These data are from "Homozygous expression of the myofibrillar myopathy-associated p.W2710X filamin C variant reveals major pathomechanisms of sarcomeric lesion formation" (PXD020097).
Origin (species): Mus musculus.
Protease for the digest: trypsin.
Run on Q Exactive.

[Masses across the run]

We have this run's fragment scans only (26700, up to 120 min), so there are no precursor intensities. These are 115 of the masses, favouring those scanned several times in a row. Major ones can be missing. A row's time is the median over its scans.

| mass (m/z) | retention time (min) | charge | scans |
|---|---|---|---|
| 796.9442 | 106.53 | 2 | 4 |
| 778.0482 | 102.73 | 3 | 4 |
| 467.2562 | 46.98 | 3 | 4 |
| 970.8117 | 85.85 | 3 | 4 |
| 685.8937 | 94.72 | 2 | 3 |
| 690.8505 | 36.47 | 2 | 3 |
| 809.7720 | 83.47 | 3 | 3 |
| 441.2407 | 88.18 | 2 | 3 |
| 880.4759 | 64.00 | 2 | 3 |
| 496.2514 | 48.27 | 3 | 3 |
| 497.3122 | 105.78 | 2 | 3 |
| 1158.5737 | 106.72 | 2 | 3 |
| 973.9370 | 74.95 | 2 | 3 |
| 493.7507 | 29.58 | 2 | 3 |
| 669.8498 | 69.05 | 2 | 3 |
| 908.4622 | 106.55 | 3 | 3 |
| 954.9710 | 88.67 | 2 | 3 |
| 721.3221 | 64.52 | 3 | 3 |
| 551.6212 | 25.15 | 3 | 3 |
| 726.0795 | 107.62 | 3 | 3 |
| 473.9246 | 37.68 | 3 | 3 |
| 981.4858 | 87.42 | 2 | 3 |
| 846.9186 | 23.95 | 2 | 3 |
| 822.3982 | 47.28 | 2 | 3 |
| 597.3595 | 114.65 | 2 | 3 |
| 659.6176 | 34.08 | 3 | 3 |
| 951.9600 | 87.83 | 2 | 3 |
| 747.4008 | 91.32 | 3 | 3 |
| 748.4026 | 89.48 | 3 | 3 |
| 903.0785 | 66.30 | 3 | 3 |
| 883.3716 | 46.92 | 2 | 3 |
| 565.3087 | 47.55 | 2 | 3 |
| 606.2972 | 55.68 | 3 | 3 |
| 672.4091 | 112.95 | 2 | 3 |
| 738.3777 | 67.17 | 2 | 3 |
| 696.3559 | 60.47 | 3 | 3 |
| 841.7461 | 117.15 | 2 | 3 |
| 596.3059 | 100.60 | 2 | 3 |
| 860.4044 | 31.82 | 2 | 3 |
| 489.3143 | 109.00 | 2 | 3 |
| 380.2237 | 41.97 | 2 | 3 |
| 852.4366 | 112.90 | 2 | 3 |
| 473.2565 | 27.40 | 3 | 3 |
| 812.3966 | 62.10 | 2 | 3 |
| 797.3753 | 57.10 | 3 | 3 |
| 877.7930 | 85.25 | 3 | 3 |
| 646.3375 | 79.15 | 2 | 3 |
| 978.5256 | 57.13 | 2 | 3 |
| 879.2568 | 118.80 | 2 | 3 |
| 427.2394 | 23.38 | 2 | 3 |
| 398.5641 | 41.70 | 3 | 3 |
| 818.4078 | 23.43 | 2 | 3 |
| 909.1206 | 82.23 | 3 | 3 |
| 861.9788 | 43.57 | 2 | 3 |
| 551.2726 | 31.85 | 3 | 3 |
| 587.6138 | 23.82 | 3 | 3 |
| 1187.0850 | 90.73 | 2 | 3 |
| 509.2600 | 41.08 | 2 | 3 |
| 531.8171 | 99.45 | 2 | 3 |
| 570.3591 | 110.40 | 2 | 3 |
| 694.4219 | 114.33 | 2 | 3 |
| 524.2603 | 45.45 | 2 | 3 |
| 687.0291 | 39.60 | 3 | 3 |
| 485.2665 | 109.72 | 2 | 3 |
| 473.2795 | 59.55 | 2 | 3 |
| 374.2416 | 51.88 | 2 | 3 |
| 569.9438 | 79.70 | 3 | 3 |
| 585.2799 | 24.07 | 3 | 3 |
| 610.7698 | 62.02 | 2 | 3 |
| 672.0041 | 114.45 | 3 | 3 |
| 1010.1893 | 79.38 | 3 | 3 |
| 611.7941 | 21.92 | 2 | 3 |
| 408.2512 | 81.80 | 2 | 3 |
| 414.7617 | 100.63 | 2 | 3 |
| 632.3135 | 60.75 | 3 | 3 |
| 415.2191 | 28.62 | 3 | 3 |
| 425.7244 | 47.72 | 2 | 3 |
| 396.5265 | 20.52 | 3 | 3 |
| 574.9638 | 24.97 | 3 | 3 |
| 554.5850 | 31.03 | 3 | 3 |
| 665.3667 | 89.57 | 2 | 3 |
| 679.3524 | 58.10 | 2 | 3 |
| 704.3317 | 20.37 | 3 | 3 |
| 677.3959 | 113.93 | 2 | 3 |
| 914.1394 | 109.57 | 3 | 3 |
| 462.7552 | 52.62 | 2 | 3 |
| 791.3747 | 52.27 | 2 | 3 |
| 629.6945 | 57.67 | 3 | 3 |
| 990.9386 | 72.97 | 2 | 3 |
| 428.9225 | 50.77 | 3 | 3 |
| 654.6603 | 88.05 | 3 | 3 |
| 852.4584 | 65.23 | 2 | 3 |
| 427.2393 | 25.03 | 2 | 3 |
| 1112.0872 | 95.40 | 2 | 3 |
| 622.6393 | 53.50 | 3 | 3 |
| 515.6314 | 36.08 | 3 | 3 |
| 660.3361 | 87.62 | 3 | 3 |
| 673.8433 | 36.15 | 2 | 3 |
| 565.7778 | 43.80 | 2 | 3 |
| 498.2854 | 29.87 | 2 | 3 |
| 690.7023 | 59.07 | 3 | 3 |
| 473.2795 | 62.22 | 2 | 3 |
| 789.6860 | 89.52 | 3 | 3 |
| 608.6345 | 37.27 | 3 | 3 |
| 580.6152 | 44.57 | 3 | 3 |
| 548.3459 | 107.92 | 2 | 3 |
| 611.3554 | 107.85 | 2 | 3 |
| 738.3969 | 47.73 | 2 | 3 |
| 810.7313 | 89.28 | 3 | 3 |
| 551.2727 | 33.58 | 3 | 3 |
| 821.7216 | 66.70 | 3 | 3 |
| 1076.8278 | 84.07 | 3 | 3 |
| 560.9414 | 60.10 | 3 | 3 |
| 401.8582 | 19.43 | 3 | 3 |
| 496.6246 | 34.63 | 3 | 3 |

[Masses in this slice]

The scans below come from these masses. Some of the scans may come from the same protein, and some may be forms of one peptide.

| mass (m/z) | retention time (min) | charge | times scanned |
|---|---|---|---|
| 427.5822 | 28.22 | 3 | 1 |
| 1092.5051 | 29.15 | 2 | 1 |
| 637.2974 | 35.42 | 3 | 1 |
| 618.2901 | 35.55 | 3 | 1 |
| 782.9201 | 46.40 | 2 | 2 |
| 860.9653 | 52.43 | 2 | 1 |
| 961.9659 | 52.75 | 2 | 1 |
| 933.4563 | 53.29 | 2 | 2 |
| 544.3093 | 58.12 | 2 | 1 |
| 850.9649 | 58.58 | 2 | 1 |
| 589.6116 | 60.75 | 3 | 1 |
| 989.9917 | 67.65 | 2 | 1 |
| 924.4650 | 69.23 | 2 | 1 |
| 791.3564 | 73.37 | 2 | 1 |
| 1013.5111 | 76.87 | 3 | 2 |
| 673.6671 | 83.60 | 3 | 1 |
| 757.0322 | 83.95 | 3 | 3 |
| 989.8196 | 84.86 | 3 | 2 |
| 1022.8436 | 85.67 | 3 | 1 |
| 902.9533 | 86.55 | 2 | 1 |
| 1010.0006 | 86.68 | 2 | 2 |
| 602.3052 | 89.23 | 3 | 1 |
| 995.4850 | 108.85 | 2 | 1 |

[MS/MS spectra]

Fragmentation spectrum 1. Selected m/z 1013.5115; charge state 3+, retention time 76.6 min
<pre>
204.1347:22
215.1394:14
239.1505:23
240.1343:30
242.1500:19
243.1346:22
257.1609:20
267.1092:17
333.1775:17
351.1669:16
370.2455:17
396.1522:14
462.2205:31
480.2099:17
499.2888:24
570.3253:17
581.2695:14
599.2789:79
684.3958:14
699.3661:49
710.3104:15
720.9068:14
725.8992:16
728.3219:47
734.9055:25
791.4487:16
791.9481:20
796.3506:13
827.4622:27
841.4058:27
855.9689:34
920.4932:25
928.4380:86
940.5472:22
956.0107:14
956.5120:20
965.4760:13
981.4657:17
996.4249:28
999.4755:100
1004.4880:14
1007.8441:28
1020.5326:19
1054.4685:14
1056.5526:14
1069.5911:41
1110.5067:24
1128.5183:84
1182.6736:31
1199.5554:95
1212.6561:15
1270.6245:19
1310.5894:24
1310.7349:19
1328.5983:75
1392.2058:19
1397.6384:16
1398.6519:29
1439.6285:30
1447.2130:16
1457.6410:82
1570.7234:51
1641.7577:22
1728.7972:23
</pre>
Peak annotations:
- y2, 204.1347
- y3, 333.1775
- y4, 462.2205
- y5, 599.2789
- y6, 728.3219
- y7, 841.4058
- y8, 928.4380
- y9, 999.4755
- y10, 1128.5183
- y11, 1199.5554
- y12, 1328.5983
- y13, 1457.6410
- y14, 1570.7234
- y15, 1641.7577
- y16, 1728.7972
- y23(2+), 1270.6245
- b2, 257.1609
- b3, 370.2455
- b4, 499.2888
- b5, 570.3253
- b6, 699.3661
- b7, 827.4622
- b8, 940.5472
- b9, 1069.5911
- b10, 1182.6736
- b11, 1310.7349
- b13(2+), 734.9055
- b14(2+), 791.4487
- b15(2+), 855.9689
- b16(2+), 920.4932
- b17(2+), 956.0107
- b18(2+), 1020.5326
- y5-18, 581.2695
- y6-18, 710.3104
- y9-18, 981.4657
- y10-18, 1110.5067
- y12-18, 1310.5894
- y13-18, 1439.6285
- y26-17(2+), 1447.2130
- b2-18, 239.1505
- b2-17, 240.1343
- b13-18(2+), 725.8992
- p-17(3+), 1007.8441
- int LE-28, 215.1394
- int QL, 242.1500
- int LE, 243.1346
- int EH, 267.1092
- int EHE, 396.1522
- b14(2+)+i, 791.9481
- b17(2+)+i, 956.5120
Call: KQLEAEKLELQSALEEAEASLEHEEGK, probability 99%

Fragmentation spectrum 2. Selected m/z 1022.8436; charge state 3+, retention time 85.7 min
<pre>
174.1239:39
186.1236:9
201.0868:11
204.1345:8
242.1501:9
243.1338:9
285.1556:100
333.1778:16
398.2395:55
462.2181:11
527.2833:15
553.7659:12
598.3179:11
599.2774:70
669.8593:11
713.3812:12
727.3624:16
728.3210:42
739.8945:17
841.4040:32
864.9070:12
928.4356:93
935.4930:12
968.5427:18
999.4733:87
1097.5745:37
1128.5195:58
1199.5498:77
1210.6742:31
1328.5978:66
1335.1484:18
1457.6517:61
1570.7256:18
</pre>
Relative to scan 1, this peptide measures about 28.00 Da heavier. Recurring here: scan 1's y7, y8, y9, y10, y11, y12, y13 and y14. Moved by the same mass: that scan's b2 to 285.1556, b3 to 398.2395, b4 to 527.2833, b5 to 598.3179, b6 to 727.3624.
Peak annotations:
- y2, 204.1345
- y3, 333.1778
- y4, 462.2181
- y5, 599.2774
- y6, 728.3210
- y7, 841.4040
- y8, 928.4356
- y9, 999.4733
- y10, 1128.5195
- y11, 1199.5498
- y12, 1328.5978
- y13, 1457.6517
- y14, 1570.7256
- y16(2+), 864.9070
- y24(2+), 1335.1484
- b2, 285.1556
- b3, 398.2395
- b4, 527.2833
- b5, 598.3179
- b6, 727.3624
- b8, 968.5427
- b9, 1097.5745
- b10, 1210.6742
- b11(2+), 669.8593
- b12(2+), 713.3812
- y2-18, 186.1236
- b13-18(2+), 739.8945
- int EA, 201.0868
- int QL, 242.1501
- int LE, 243.1338
Call: K(+27.99)QLEAEKLELQSALEEAEASLEHEEGK, probability 60%; or (+27.99)-KQLEAEKLELQSALEEAEASLEHEEGK, probability 30%
The peaks do not settle the modification site.

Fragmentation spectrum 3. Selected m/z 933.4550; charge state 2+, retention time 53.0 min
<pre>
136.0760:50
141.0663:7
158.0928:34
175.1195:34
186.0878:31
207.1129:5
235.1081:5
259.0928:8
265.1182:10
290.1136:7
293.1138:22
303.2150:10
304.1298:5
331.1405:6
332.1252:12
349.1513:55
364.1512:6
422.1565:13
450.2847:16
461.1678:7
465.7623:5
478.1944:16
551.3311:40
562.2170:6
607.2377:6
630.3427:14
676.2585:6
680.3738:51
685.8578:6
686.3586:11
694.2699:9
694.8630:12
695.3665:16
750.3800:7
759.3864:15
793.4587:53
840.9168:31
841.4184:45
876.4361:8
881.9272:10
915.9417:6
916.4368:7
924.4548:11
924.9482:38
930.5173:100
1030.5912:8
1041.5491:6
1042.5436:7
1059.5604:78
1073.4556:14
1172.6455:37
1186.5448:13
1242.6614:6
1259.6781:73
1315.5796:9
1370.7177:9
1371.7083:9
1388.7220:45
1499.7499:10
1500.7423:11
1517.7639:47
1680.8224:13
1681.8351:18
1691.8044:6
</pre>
Peak annotations:
- y1, 175.1195
- y2, 303.2150
- y3, 450.2847
- y4, 551.3311
- y5, 680.3738
- y6, 793.4587
- y7, 930.5173
- y7(2+), 465.7623
- y8, 1059.5604
- y9, 1172.6455
- y10, 1259.6781
- y10(2+), 630.3427
- y11, 1388.7220
- y11(2+), 694.8630
- y12, 1517.7639
- y12(2+), 759.3864
- y13, 1680.8224
- y13(2+), 840.9168
- y14(2+), 876.4361
- b2, 186.0878
- b3, 349.1513
- b4, 478.1944
- b5, 607.2377
- b6, 694.2699
- b9, 1073.4556
- b10, 1186.5448
- b11, 1315.5796
- b14, 1691.8044
- y8-18, 1041.5491
- y8-17, 1042.5436
- y10-17, 1242.6614
- y11-18, 1370.7177
- y11-18(2+), 685.8578
- y12-18, 1499.7499
- y12-17, 1500.7423
- y12-18(2+), 750.3800
- b3-18, 331.1405
- b3-17, 332.1252
- b4-17, 461.1678
- b6-18, 676.2585
- a2, 158.0928
- p-18(2+), 924.4548
- p-17(2+), 924.9482
- int AY-28, 207.1129
- int AY, 235.1081
- int EE, 259.0928
- int YE-28, 265.1182
- int YE, 293.1138
- int AYE, 364.1512
- int YEE, 422.1565
- imm. Y, 136.0760
- y11(2+)+i, 695.3665
- y13(2+)+i, 841.4184
- y13+i, 1681.8351
Call: NAYEESLEHLETFKR, probability 99%

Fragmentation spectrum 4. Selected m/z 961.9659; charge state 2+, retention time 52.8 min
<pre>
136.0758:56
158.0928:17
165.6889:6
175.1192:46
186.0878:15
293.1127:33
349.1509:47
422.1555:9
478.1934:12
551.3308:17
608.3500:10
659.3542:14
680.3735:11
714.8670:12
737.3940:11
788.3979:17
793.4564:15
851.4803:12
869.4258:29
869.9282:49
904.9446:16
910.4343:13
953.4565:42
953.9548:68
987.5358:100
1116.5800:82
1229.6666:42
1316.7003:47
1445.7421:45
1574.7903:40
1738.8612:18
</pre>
Relative to scan 3, this peptide measures about 57.02 Da heavier. Recurring here: scan 3's b2, b3, b4, y1, y4, y5 and y6. Moved by the same mass: scan 3's y7 to 987.5358, y8 to 1116.5800, y9 to 1229.6666, y10 to 1316.7003, y11 to 1445.7421.
Peak annotations:
- y1, 175.1192
- y4, 551.3308
- y5, 680.3735
- y6, 793.4564
- y7, 987.5358
- y8, 1116.5800
- y9, 1229.6666
- y10, 1316.7003
- y11, 1445.7421
- y12, 1574.7903
- y13(2+), 869.4258
- y14(2+), 904.9446
- b2, 186.0878
- b3, 349.1509
- b4, 478.1934
- y11-17(2+), 714.8670
- a2, 158.0928
- p-17(2+), 953.4565
- int YE, 293.1127
- int YEE, 422.1555
- imm. Y, 136.0758
- y13(2+)+i, 869.9282
- p-17(2+)+i, 953.9548
Call: NAYEESLEH(+57.02)LETFKR, probability 75%

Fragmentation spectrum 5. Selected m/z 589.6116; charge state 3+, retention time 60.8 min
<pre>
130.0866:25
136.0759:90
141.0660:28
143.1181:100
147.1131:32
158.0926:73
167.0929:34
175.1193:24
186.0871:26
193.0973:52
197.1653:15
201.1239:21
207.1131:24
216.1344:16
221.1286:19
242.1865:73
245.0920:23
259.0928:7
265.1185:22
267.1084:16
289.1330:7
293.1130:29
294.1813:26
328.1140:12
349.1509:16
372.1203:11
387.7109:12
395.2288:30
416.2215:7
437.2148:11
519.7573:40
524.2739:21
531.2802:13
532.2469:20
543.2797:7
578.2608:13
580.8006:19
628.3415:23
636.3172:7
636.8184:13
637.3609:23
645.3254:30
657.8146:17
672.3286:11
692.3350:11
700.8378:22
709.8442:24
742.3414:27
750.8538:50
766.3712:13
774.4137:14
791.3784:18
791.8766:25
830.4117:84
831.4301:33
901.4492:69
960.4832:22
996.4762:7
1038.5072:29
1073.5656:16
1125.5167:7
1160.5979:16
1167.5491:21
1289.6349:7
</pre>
Against scan 3, the neutral mass is about 99.08 Da lighter. The peaks in common include scan 3's b2 and b3. Moved by the same mass, divided by the ion's charge: that scan's y7 to 831.4301 (y6 here), y7(2+) to 416.2215 (y6(2+) here), y8 to 960.4832 (y7 here), y9 to 1073.5656 (y8 here), y10 to 1160.5979 (y9 here).
Peak annotations:
- y1, 147.1131
- y2, 294.1813
- y3, 395.2288
- y4, 524.2739
- y5, 637.3609
- y6, 831.4301
- y6(2+), 416.2215
- y7, 960.4832
- y8, 1073.5656
- y9, 1160.5979
- y9(2+), 580.8006
- y10, 1289.6349
- y10(2+), 645.3254
- y11(2+), 709.8442
- y12(2+), 791.3784
- b2, 186.0871
- b3, 349.1509
- y1-17, 130.0866
- y10-18(2+), 636.3172
- y11-18(2+), 700.8378
- a2, 158.0926
- int LEH(+57.02), 437.2148
- imm. Y, 136.0759
- y12(2+)+i, 791.8766
Call: NAYEESLEH(+57.02)LETFK, probability 60%; or NAYEESLE(+57.02)HLETFK, probability 15%
The peaks do not settle the modification site.

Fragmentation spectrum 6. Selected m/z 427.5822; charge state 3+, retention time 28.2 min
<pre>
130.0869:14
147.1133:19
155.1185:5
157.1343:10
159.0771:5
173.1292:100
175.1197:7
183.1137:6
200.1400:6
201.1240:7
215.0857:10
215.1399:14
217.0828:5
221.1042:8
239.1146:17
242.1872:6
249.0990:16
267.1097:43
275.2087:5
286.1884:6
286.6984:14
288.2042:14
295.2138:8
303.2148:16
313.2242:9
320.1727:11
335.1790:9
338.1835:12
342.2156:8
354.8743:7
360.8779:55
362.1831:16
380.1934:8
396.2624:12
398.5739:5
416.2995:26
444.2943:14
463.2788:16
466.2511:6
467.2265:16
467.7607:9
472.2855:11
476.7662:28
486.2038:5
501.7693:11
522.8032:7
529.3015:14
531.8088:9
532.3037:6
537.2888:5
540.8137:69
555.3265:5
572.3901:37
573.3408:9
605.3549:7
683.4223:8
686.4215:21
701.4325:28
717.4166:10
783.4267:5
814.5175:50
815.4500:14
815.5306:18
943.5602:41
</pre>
Peak annotations:
- y1, 147.1133
- y2, 303.2148
- y3, 416.2995
- y4, 572.3901
- y4(2+), 286.6984
- y5, 701.4325
- y6, 814.5175
- y7, 943.5602
- y7(2+), 472.2855
- y8(2+), 540.8137
- y8(3+), 360.8779
- y9(3+), 398.5739
- b2, 201.1240
- b3, 338.1835
- b4, 467.2265
- y1-17, 130.0869
- y2-17, 286.1884
- y3-17(2+), 200.1400
- y5-18, 683.4223
- y5-18(2+), 342.2156
- y7-18(2+), 463.2788
- y8-18(2+), 531.8088
- y8-17(2+), 532.3037
- b2-18, 183.1137
- b3-18, 320.1727
- a2, 173.1292
- int HE-28, 239.1146
- int HE-18, 249.0990
- int HE, 267.1097
- int IHE-18, 362.1831
- int IHE, 380.1934
- int EK(+27.99)IR, 555.3265
Call: SIHELEK(+27.99)IRK, probability 90%

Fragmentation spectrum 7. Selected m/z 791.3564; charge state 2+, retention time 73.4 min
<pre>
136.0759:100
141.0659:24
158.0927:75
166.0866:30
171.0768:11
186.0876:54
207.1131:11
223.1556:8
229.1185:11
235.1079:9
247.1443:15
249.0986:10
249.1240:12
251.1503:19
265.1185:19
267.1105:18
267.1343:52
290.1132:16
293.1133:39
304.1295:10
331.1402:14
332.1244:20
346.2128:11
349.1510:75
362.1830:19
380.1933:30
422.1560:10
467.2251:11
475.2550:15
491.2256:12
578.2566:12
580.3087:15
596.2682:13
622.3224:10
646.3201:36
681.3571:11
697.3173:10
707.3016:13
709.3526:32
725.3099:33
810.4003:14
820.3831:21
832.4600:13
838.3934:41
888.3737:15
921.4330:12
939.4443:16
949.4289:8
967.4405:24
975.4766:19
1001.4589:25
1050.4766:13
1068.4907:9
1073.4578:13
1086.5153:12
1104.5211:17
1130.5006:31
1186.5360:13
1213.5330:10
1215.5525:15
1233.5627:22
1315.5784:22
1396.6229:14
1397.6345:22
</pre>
Relative to scan 3, this peptide measures about 284.20 Da lighter. Shared peaks include scan 3's b2, b3, b9, b10 and b11. Shifted by that mass: that scan's y3 to 166.0866 (y1 here), y4 to 267.1343 (y2 here), y7 to 646.3201 (y5 here), y10 to 975.4766 (y8 here), y11 to 1104.5211 (y9 here).
Peak annotations:
- y1, 166.0866
- y2, 267.1343
- y5, 646.3201
- y8, 975.4766
- y9, 1104.5211
- y10, 1233.5627
- y11, 1396.6229
- b2, 186.0876
- b3, 349.1510
- b9, 1073.4578
- b10, 1186.5360
- b11, 1315.5784
- y2-18, 249.1240
- y9-18, 1086.5153
- y10-18, 1215.5525
- b3-18, 331.1402
- b3-17, 332.1244
- a2, 158.0927
- int AY-28, 207.1131
- int HL-28, 223.1556
- int AY, 235.1079
- int EH-18, 249.0986
- int HL, 251.1503
- int YE-28, 265.1185
- int EH, 267.1105
- int YE, 293.1133
- int LEH-18, 362.1830
- int LEH, 380.1933
- int YEE, 422.1560
- int SLEH, 467.2251
- imm. Y, 136.0759
- y11+i, 1397.6345
Call: NAYEESLEHLETF, probability 99%

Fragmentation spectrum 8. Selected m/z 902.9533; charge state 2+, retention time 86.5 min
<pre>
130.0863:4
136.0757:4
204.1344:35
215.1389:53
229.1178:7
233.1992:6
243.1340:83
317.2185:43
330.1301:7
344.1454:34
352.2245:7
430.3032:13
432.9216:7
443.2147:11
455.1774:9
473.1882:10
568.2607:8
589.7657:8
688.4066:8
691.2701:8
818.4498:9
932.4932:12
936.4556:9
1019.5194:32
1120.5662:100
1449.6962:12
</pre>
Peak annotations: no assignments
Call: unidentified

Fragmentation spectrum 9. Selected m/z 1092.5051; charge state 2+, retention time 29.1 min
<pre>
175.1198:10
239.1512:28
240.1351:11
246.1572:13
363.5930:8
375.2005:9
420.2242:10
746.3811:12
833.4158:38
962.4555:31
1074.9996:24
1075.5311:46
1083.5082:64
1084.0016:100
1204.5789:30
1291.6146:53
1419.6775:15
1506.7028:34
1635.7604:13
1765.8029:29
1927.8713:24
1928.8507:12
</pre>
Peak annotations:
- y1, 175.1198
- y2, 246.1572
- y3, 375.2005
- y6, 746.3811
- y7, 833.4158
- y8, 962.4555
- y9, 1075.5311
- y10, 1204.5789
- y11, 1291.6146
- y12, 1419.6775
- y13, 1506.7028
- y14, 1635.7604
- y16, 1927.8713
- b3, 420.2242
- b2-18, 239.1512
- b2-17, 240.1351
- p-18(2+), 1083.5082
- p-17(2+), 1084.0016
Call: QKYEESQSELESSQK(+27.99)EAR, probability 90%

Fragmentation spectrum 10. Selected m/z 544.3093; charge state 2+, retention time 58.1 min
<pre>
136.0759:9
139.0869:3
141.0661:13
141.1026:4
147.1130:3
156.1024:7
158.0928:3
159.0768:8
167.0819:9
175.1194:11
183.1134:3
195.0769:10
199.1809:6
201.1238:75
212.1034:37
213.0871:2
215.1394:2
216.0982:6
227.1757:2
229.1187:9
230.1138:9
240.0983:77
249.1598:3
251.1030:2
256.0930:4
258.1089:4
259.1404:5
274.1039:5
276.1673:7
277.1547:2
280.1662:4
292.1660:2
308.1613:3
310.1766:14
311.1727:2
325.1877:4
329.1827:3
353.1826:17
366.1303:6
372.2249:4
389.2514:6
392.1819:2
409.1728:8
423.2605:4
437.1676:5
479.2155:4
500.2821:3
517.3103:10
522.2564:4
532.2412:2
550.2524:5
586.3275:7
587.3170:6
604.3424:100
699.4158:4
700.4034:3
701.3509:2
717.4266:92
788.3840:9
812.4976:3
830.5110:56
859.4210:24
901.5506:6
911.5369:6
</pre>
Peak annotations:
- y1, 175.1194
- y2, 276.1673
- y3, 389.2514
- y4, 517.3103
- y5, 604.3424
- y6, 717.4266
- y7, 830.5110
- y8, 901.5506
- b2, 258.1089
- y1-17, 158.0928
- y2-17, 259.1404
- y3-17, 372.2249
- y4-17, 500.2821
- y5-18, 586.3275
- y5-17, 587.3170
- y6-18, 699.4158
- y6-17, 700.4034
- y7-18, 812.4976
- b2-18, 240.0983
- b3-18, 353.1826
- a1, 159.0768
- a2, 230.1138
- int IS-18, 183.1134
- int LI-28, 199.1809
- int IS, 201.1238
- int LT, 215.1394
- int SQ, 216.0982
- int LI, 227.1757
- int ISQ-18, 311.1727
- int ISQ, 329.1827
Call: (+57.02)-EALISQLTR, probability 70%; or E(+57.02)ALISQLTR, probability 15%
The peaks do not settle the modification site.

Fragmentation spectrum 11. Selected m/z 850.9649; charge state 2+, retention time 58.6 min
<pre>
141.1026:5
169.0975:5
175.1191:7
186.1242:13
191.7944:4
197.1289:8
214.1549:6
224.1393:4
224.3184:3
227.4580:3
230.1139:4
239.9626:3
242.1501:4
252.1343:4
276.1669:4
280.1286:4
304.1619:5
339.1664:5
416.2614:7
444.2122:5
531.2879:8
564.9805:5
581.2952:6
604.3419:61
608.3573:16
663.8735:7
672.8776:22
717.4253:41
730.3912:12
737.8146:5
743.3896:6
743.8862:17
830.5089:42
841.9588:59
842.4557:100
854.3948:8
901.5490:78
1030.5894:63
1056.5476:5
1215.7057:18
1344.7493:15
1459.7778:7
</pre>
Peak annotations:
- y1, 175.1191
- y2, 276.1669
- y5, 604.3419
- y6, 717.4253
- y7, 830.5089
- y8, 901.5490
- y9, 1030.5894
- y10, 1215.7057
- y10(2+), 608.3573
- y11, 1344.7493
- y11(2+), 672.8776
- y12, 1459.7778
- y12(2+), 730.3912
- b2, 242.1501
- y11-18(2+), 663.8735
- b2-18, 224.1393
- b3-18, 339.1664
- b7-17, 854.3948
- a2, 214.1549
- p-18(2+), 841.9588
- p-17(2+), 842.4557
- int EK(+57.02)E, 444.2122
Call: QLDEK(+57.02)EALISQLTR, probability 75%

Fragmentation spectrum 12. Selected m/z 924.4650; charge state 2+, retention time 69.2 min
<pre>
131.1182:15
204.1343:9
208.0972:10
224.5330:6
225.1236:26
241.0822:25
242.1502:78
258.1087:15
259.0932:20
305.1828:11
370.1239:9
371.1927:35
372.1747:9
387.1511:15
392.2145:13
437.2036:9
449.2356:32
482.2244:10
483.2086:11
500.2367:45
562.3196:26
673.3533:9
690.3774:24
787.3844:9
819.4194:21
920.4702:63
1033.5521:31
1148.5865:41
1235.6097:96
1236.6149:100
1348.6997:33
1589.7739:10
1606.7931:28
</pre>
Peak annotations:
- y2, 204.1343
- y3, 305.1828
- y4, 392.2145
- y5, 449.2356
- y6, 562.3196
- y7, 690.3774
- y8, 819.4194
- y9, 920.4702
- y10, 1033.5521
- y11, 1148.5865
- y12, 1235.6097
- y13, 1348.6997
- y15, 1606.7931
- b2, 242.1502
- b3, 371.1927
- b4, 500.2367
- y7-17, 673.3533
- b2-17, 225.1236
- b4-18, 482.2244
- b4-17, 483.2086
- int EE-18, 241.0822
- int QE, 258.1087
- int EE, 259.0932
- int EEI, 372.1747
- int QEE, 387.1511
- y12+i, 1236.6149
Call: LQEEISDLTEQLGSTGK, probability 99%

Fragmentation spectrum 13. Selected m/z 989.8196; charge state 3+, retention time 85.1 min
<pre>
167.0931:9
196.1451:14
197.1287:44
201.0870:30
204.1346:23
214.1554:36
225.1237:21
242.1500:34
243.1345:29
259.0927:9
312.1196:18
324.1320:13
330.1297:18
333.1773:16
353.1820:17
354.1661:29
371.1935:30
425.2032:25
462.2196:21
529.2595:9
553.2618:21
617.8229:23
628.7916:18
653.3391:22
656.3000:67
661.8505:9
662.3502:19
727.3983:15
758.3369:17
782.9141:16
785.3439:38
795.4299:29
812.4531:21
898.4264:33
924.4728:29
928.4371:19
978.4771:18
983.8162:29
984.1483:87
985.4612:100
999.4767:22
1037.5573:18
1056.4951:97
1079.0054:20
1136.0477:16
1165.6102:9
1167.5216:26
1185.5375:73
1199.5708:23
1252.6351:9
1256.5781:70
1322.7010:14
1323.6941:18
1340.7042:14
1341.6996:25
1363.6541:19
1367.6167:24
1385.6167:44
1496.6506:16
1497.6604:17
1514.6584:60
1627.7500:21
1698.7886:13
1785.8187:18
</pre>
Against scan 1, this peptide measures about 71.08 Da lighter. Recurring here: scan 1's y2, y3 and y4.
Peak annotations:
- y2, 204.1346
- y3, 333.1773
- y3(2+), 167.0931
- y4, 462.2196
- y5, 656.3000
- y6, 785.3439
- y7, 898.4264
- y8, 985.4612
- y9, 1056.4951
- y10, 1185.5375
- y11, 1256.5781
- y11(2+), 628.7916
- y12, 1385.6167
- y13, 1514.6584
- y14, 1627.7500
- y15, 1698.7886
- y16, 1785.8187
- y24(2+), 1363.6541
- b2, 242.1500
- b3, 371.1935
- b7, 812.4531
- b12, 1340.7042
- b13(2+), 727.3983
- y10-18, 1167.5216
- y12-18, 1367.6167
- y13-18, 1496.6506
- b2-17, 225.1237
- b3-18, 353.1820
- b3-17, 354.1661
- b4-17, 425.2032
- b5-18, 553.2618
- b7-17, 795.4299
- b8-17, 924.4728
- b9-17, 1037.5573
- b10-17, 1165.6102
- b11-17, 1252.6351
- b12-18, 1322.7010
- b12-18(2+), 661.8505
- b12-17(2+), 662.3502
- b14-18(2+), 782.9141
- a2, 214.1554
- p-18(3+), 983.8162
- p-17(3+), 984.1483
- int EA, 201.0870
- int LE, 243.1345
- int EE, 259.0927
- int EAE-18, 312.1196
- int EH(+57.02), 324.1320
- int EAE, 330.1297
- b12-18+i, 1323.6941
- y13-18+i, 1497.6604
Call: QLEAEKLELQSALEEAEASLEH(+57.02)EEGK, probability 75%

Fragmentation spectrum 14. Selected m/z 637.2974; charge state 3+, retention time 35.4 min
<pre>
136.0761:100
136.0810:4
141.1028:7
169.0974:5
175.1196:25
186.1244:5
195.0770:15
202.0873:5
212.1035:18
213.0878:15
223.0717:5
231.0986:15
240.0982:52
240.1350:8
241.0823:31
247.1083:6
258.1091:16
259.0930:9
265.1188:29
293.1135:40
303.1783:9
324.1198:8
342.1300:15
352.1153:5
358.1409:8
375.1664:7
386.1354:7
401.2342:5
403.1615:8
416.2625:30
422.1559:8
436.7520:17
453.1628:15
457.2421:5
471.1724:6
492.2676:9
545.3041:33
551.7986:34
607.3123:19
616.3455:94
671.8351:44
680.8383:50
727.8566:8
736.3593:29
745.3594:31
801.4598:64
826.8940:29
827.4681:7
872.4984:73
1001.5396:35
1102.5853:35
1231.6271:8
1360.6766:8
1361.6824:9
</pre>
Peak annotations:
- y1, 175.1196
- y2, 303.1783
- y3, 416.2625
- y4, 545.3041
- y5, 616.3455
- y6, 801.4598
- y6(2+), 401.2342
- y7, 872.4984
- y7(2+), 436.7520
- y8, 1001.5396
- y9, 1102.5853
- y9(2+), 551.7986
- y10, 1231.6271
- y11, 1360.6766
- y11(2+), 680.8383
- y12(2+), 745.3594
- y13(2+), 826.8940
- b2, 258.1091
- y8-18(2+), 492.2676
- y10-18(2+), 607.3123
- y11-18(2+), 671.8351
- y12-18(2+), 736.3593
- b2-18, 240.0982
- b2-17, 241.0823
- b3-18, 403.1615
- int ET-18, 213.0878
- int ET, 231.0986
- int EE, 259.0930
- int YE-28, 265.1188
- int YE, 293.1135
- int YEE, 422.1559
- int EAK(+57.02)A, 457.2421
- imm. Y, 136.0761
- y11+i, 1361.6824
Call: EQYEEETEAK(+57.02)AELQR, probability 90%

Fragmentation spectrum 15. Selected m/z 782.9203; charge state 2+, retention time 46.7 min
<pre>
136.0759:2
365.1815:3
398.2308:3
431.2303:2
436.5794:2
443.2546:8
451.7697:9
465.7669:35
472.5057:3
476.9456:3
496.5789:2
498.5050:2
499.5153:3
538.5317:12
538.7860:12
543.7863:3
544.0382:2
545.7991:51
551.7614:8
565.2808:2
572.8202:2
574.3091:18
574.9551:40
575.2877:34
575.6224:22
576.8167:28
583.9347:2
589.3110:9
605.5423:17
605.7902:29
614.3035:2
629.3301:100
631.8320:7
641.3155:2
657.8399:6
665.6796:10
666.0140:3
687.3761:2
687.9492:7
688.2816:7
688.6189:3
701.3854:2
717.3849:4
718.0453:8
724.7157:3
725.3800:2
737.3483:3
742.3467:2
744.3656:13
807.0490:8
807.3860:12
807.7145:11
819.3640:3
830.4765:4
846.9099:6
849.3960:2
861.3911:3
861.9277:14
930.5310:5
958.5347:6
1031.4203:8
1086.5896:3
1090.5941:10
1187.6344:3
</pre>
Peak annotations:
- y5, 717.3849
- y6, 830.4765
- y7, 958.5347
- y8, 1086.5896
- y9, 1187.6344
- imm. Y, 136.0759
Call: LTYTQQLEDLK(+57.02)R, probability 15%; or LTYTQQLE(+57.02)DLKR, probability 15%; or LTYTQQLED(+57.02)LKR, probability 10%
The peaks do not settle the modification site.

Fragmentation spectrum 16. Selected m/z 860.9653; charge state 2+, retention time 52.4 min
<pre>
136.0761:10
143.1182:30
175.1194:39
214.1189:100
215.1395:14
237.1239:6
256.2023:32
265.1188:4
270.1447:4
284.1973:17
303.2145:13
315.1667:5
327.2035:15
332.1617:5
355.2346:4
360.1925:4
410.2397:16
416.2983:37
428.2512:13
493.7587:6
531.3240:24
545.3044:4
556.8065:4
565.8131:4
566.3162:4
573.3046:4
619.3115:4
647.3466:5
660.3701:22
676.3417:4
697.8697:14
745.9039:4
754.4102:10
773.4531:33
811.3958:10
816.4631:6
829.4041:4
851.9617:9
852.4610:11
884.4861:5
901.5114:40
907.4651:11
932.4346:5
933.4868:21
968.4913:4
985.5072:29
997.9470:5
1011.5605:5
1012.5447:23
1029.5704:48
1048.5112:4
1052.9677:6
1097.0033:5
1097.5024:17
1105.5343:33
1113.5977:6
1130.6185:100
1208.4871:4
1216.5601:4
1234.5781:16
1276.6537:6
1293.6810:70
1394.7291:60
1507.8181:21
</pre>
Peak annotations:
- y1, 175.1194
- y2, 303.2145
- y3, 416.2983
- y4, 531.3240
- y5, 660.3701
- y6, 773.4531
- y7, 901.5114
- y8, 1029.5704
- y9, 1130.6185
- y9(2+), 565.8131
- y10, 1293.6810
- y10(2+), 647.3466
- y11, 1394.7291
- y11(2+), 697.8697
- y12, 1507.8181
- y12(2+), 754.4102
- b2, 214.1189
- b3, 327.2035
- b4, 428.2512
- y7-17, 884.4861
- y8-18, 1011.5605
- y8-17, 1012.5447
- y9-17, 1113.5977
- y9-18(2+), 556.8065
- y10-17, 1276.6537
- y12-17(2+), 745.9039
- b4-18, 410.2397
- b5-18, 573.3046
- p-18(2+), 851.9617
- p-17(2+), 852.4610
- int LT, 215.1395
- int TY-28, 237.1239
- int TY, 265.1188
- imm. Y, 136.0761
- y9(2+)+i, 566.3162
Call: GK(+27.99)LTYTQQLEDLKR, probability 90%

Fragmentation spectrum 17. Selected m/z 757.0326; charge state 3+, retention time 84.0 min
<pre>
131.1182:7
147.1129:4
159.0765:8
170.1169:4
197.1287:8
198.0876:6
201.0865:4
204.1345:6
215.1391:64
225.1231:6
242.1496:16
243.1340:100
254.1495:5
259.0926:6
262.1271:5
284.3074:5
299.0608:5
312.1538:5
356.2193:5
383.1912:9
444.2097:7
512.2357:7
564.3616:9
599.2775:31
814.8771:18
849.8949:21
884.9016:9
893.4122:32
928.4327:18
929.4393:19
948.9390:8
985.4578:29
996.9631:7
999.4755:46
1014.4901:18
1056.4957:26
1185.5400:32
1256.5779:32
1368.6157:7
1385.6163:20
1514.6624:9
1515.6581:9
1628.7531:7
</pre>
Peak annotations:
- y1, 147.1129
- y2, 204.1345
- y5, 599.2775
- y8, 985.4578
- y9, 1056.4957
- y10, 1185.5400
- y11, 1256.5779
- y12, 1385.6163
- y13, 1514.6624
- y15(2+), 849.8949
- y16(2+), 893.4122
- b2, 243.1340
- b3, 356.2193
- y4-18, 444.2097
- y16-17(2+), 884.9016
- b2-18, 225.1231
- a2, 215.1391
- int SA, 159.0765
- int EA, 201.0865
- int LQ, 242.1496
- int EE, 259.0926
- y13+i, 1515.6581
Call: LELQSALEEAEASLE(+57.02)HEEGK, probability 45%; or LELQSALEEAE(+57.02)ASLEHEEGK, probability 20%
The peaks do not settle the modification site.

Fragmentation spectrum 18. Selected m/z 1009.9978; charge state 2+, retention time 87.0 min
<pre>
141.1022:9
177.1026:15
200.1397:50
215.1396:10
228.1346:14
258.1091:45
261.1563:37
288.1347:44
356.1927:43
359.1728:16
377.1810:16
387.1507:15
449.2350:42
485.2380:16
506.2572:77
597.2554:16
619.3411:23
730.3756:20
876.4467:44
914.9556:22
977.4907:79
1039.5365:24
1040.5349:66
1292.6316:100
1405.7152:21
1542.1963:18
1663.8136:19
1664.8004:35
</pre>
Peak annotations: no assignments
Call: unknown

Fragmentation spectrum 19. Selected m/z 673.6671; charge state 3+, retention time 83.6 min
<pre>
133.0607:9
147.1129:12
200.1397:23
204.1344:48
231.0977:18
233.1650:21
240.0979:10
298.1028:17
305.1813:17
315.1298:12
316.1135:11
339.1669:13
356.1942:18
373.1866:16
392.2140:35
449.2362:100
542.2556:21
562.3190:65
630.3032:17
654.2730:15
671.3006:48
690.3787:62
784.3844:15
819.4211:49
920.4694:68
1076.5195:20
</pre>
Against scan 12, this peptide measures about 171.06 Da heavier. Recurring here: scan 12's y2, y3, y4, y5, y6, y7, y8 and y9. Moved by the same mass: that scan's b3 to 542.2556 (b4 here), b4 to 671.3006 (b5 here).
Peak annotations:
- y1, 147.1129
- y2, 204.1344
- y3, 305.1813
- y4, 392.2140
- y5, 449.2362
- y6, 562.3190
- y7, 690.3787
- y8, 819.4211
- y9, 920.4694
- b3, 356.1942
- b4, 542.2556
- b5, 671.3006
- b6, 784.3844
- b3-17, 339.1669
- b5-17, 654.2730
- a2, 200.1397
- int TE, 231.0977
- int E(+57.02)E-18, 298.1028
- int QE(+57.02), 315.1298
- int E(+57.02)E, 316.1135
Call: NLQE(+57.02)EISDLTEQLGSTGK, probability 60%; or (+57.02)-NLQEEISDLTEQLGSTGK, probability 10%; or NLQEE(+57.02)ISDLTEQLGSTGK, probability 5%
The peaks do not settle the modification site.

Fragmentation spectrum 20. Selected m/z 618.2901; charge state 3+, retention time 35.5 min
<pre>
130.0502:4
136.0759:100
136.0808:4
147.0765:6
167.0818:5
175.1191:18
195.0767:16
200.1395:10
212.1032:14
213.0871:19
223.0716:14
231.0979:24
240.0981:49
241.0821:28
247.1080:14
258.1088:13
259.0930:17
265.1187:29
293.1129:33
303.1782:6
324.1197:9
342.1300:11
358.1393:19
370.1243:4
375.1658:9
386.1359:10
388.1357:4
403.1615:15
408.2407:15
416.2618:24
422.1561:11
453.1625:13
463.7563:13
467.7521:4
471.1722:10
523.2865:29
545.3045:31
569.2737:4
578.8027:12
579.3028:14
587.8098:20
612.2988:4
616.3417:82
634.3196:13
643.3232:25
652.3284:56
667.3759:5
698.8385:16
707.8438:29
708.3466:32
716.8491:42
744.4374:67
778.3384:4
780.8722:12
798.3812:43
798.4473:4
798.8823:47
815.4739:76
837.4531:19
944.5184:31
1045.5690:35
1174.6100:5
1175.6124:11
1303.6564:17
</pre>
Compared with scan 14, this peptide measures about 57.02 Da lighter. The peaks in common include that scan's b2, y1, y2, y3, y4 and y5. Shifted by that mass, divided by the ion's charge: that scan's y6 to 744.4374, y7 to 815.4739, y7(2+) to 408.2407, y8 to 944.5184, y9 to 1045.5690.
Peak annotations:
- y1, 175.1191
- y2, 303.1782
- y3, 416.2618
- y4, 545.3045
- y5, 616.3417
- y6, 744.4374
- y7, 815.4739
- y7(2+), 408.2407
- y8, 944.5184
- y9, 1045.5690
- y9(2+), 523.2865
- y10, 1174.6100
- y10(2+), 587.8098
- y11, 1303.6564
- y11(2+), 652.3284
- y12(2+), 716.8491
- y13(2+), 798.3812
- b2, 258.1088
- y7-17, 798.4473
- y8-18(2+), 463.7563
- y10-18(2+), 578.8027
- y11-18(2+), 643.3232
- y12-18(2+), 707.8438
- b2-18, 240.0981
- b2-17, 241.0821
- b3-18, 403.1615
- int AK, 200.1395
- int ET-18, 213.0871
- int ET, 231.0979
- int EE, 259.0930
- int YE-28, 265.1187
- int YE, 293.1129
- int EEE-18, 370.1243
- int EEE, 388.1357
- int YEE, 422.1561
- imm. Y, 136.0759
- y10-18(2+)+i, 579.3028
- y12-18(2+)+i, 708.3466
- y13(2+)+i, 798.8823
Call: EQYEEETEAKAELQR, probability 99%

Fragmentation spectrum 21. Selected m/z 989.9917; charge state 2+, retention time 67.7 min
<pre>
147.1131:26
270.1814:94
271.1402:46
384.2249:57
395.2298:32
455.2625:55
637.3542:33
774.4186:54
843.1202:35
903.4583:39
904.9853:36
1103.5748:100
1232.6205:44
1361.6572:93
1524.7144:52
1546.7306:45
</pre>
Peak annotations:
- y1, 147.1131
- y3, 395.2298
- y5, 637.3542
- y6, 774.4186
- y7, 903.4583
- y9, 1103.5748
- y10, 1232.6205
- y11, 1361.6572
- y12, 1524.7144
- b2, 270.1814
- b3, 384.2249
- b4, 455.2625
- int K(+27.99)N, 271.1402
Call: LK(+27.99)NAYEESLEHLETFK, probability 85%

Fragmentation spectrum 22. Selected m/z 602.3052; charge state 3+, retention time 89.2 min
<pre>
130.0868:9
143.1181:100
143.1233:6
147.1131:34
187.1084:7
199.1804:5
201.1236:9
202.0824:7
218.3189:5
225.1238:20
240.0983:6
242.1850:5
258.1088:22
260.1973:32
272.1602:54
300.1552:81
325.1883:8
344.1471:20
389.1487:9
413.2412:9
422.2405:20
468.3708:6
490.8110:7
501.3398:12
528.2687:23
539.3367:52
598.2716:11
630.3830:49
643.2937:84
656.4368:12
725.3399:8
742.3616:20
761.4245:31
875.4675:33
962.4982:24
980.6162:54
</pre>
Peak annotations:
- y1, 147.1131
- y2, 260.1973
- y4, 501.3398
- y5, 630.3830
- y6, 761.4245
- y7, 875.4675
- y8, 962.4982
- b2, 300.1552
- b3, 413.2412
- b4, 528.2687
- b5, 643.2937
- b6, 742.3616
- y1-17, 130.0868
- y2-18, 242.1850
- a1, 143.1181
- a2, 272.1602
- int VT, 201.1236
- int SN, 202.0824
- int EQ-18, 240.0983
- int EQ, 258.1088
- int LDD, 344.1471
- int MEQ, 389.1487
Call: (+57.02)-LELDDVTSNMEQIIK, probability 75%

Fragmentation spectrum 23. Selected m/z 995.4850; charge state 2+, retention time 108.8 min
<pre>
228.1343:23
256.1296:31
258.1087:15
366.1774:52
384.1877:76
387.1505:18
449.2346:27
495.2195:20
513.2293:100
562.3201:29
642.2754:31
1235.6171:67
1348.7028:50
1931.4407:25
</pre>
Peak annotations:
- y5, 449.2346
- y6, 562.3201
- y12, 1235.6171
- y13, 1348.7028
- b2, 256.1296
- b3, 384.1877
- b4, 513.2293
- b5, 642.2754
- b3-18, 366.1774
- b4-18, 495.2195
- a2, 228.1343
- int QE, 258.1087
- int QEE, 387.1505
Call: (+27.99)-NLQEEISDLTEQLGSTGK, probability 35%

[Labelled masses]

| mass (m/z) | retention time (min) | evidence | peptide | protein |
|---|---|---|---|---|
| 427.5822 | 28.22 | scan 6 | SIHELEK(+27.99)IRK | Myh7 |
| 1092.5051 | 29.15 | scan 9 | QKYEESQSELESSQK(+27.99)EAR | Myh7 (or a close relative) |
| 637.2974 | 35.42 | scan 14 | EQYEEETEAK(+57.02)AELQR | Myh7 |
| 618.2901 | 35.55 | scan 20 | EQYEEETEAKAELQR | Myh7 |
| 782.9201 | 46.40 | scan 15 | LTYTQQLEDLK(+57.02)R (only a guess) | Myh7, if the peptide is right |
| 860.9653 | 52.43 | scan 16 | GK(+27.99)LTYTQQLEDLKR | Myh7 |
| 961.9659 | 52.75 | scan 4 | NAYEESLEH(+57.02)LETFKR (uncertain) | Myh7 (or a close relative), if the peptide is right |
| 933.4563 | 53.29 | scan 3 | NAYEESLEHLETFKR | Myh7 (or a close relative) |
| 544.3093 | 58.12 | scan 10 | (+57.02)-EALISQLTR (site uncertain) | Myh7 (or a close relative) |
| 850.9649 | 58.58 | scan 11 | QLDEK(+57.02)EALISQLTR (uncertain) | Myh7, if the peptide is right |
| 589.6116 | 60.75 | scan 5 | NAYEESLEH(+57.02)LETFK (uncertain) | Myh7 (or a close relative), if the peptide is right |
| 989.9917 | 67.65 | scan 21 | LK(+27.99)NAYEESLEHLETFK | Myh7 (or a close relative) |
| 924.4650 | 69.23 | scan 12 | LQEEISDLTEQLGSTGK | Myh7 |
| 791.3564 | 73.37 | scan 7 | NAYEESLEHLETF | Myh7 (or a close relative) |
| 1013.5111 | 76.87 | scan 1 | KQLEAEKLELQSALEEAEASLEHEEGK | Myh7 |
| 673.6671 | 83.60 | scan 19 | NLQE(+57.02)EISDLTEQLGSTGK (uncertain) | Myh7, if the peptide is right |
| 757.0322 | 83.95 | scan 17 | LELQSALEEAEASLE(+57.02)HEEGK (only a guess) | Myh7 (or a close relative), if the peptide is right |
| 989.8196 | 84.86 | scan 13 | QLEAEKLELQSALEEAEASLEH(+57.02)EEGK (uncertain) | Myh7, if the peptide is right |
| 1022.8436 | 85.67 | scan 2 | K(+27.99)QLEAEKLELQSALEEAEASLEHEEGK (site uncertain) | Myh7 |
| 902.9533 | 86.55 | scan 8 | unknown | - |
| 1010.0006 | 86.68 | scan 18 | unknown | - |
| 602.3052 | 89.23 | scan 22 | (+57.02)-LELDDVTSNMEQIIK (uncertain) | Myh7 (or a close relative), if the peptide is right |
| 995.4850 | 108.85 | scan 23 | (+27.99)-NLQEEISDLTEQLGSTGK (only a guess) | Myh7, if the peptide is right |

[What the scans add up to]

- Scans 1, 2, 3, 6, 7, 9, 10, 12, 14, 16, 20 and 21: 10 peptides of Myosin-7 (Myh7, Q91Z83). These scans cover residues 1295-1317, 1345-1359, 1458-1475, 1484-1500 and 1505-1557 of its 1935 residues. 5 of the peptides could also come from a close relative. Scans 4, 5, 11, 13, 15, 17, 19, 22 and 23 may belong here too.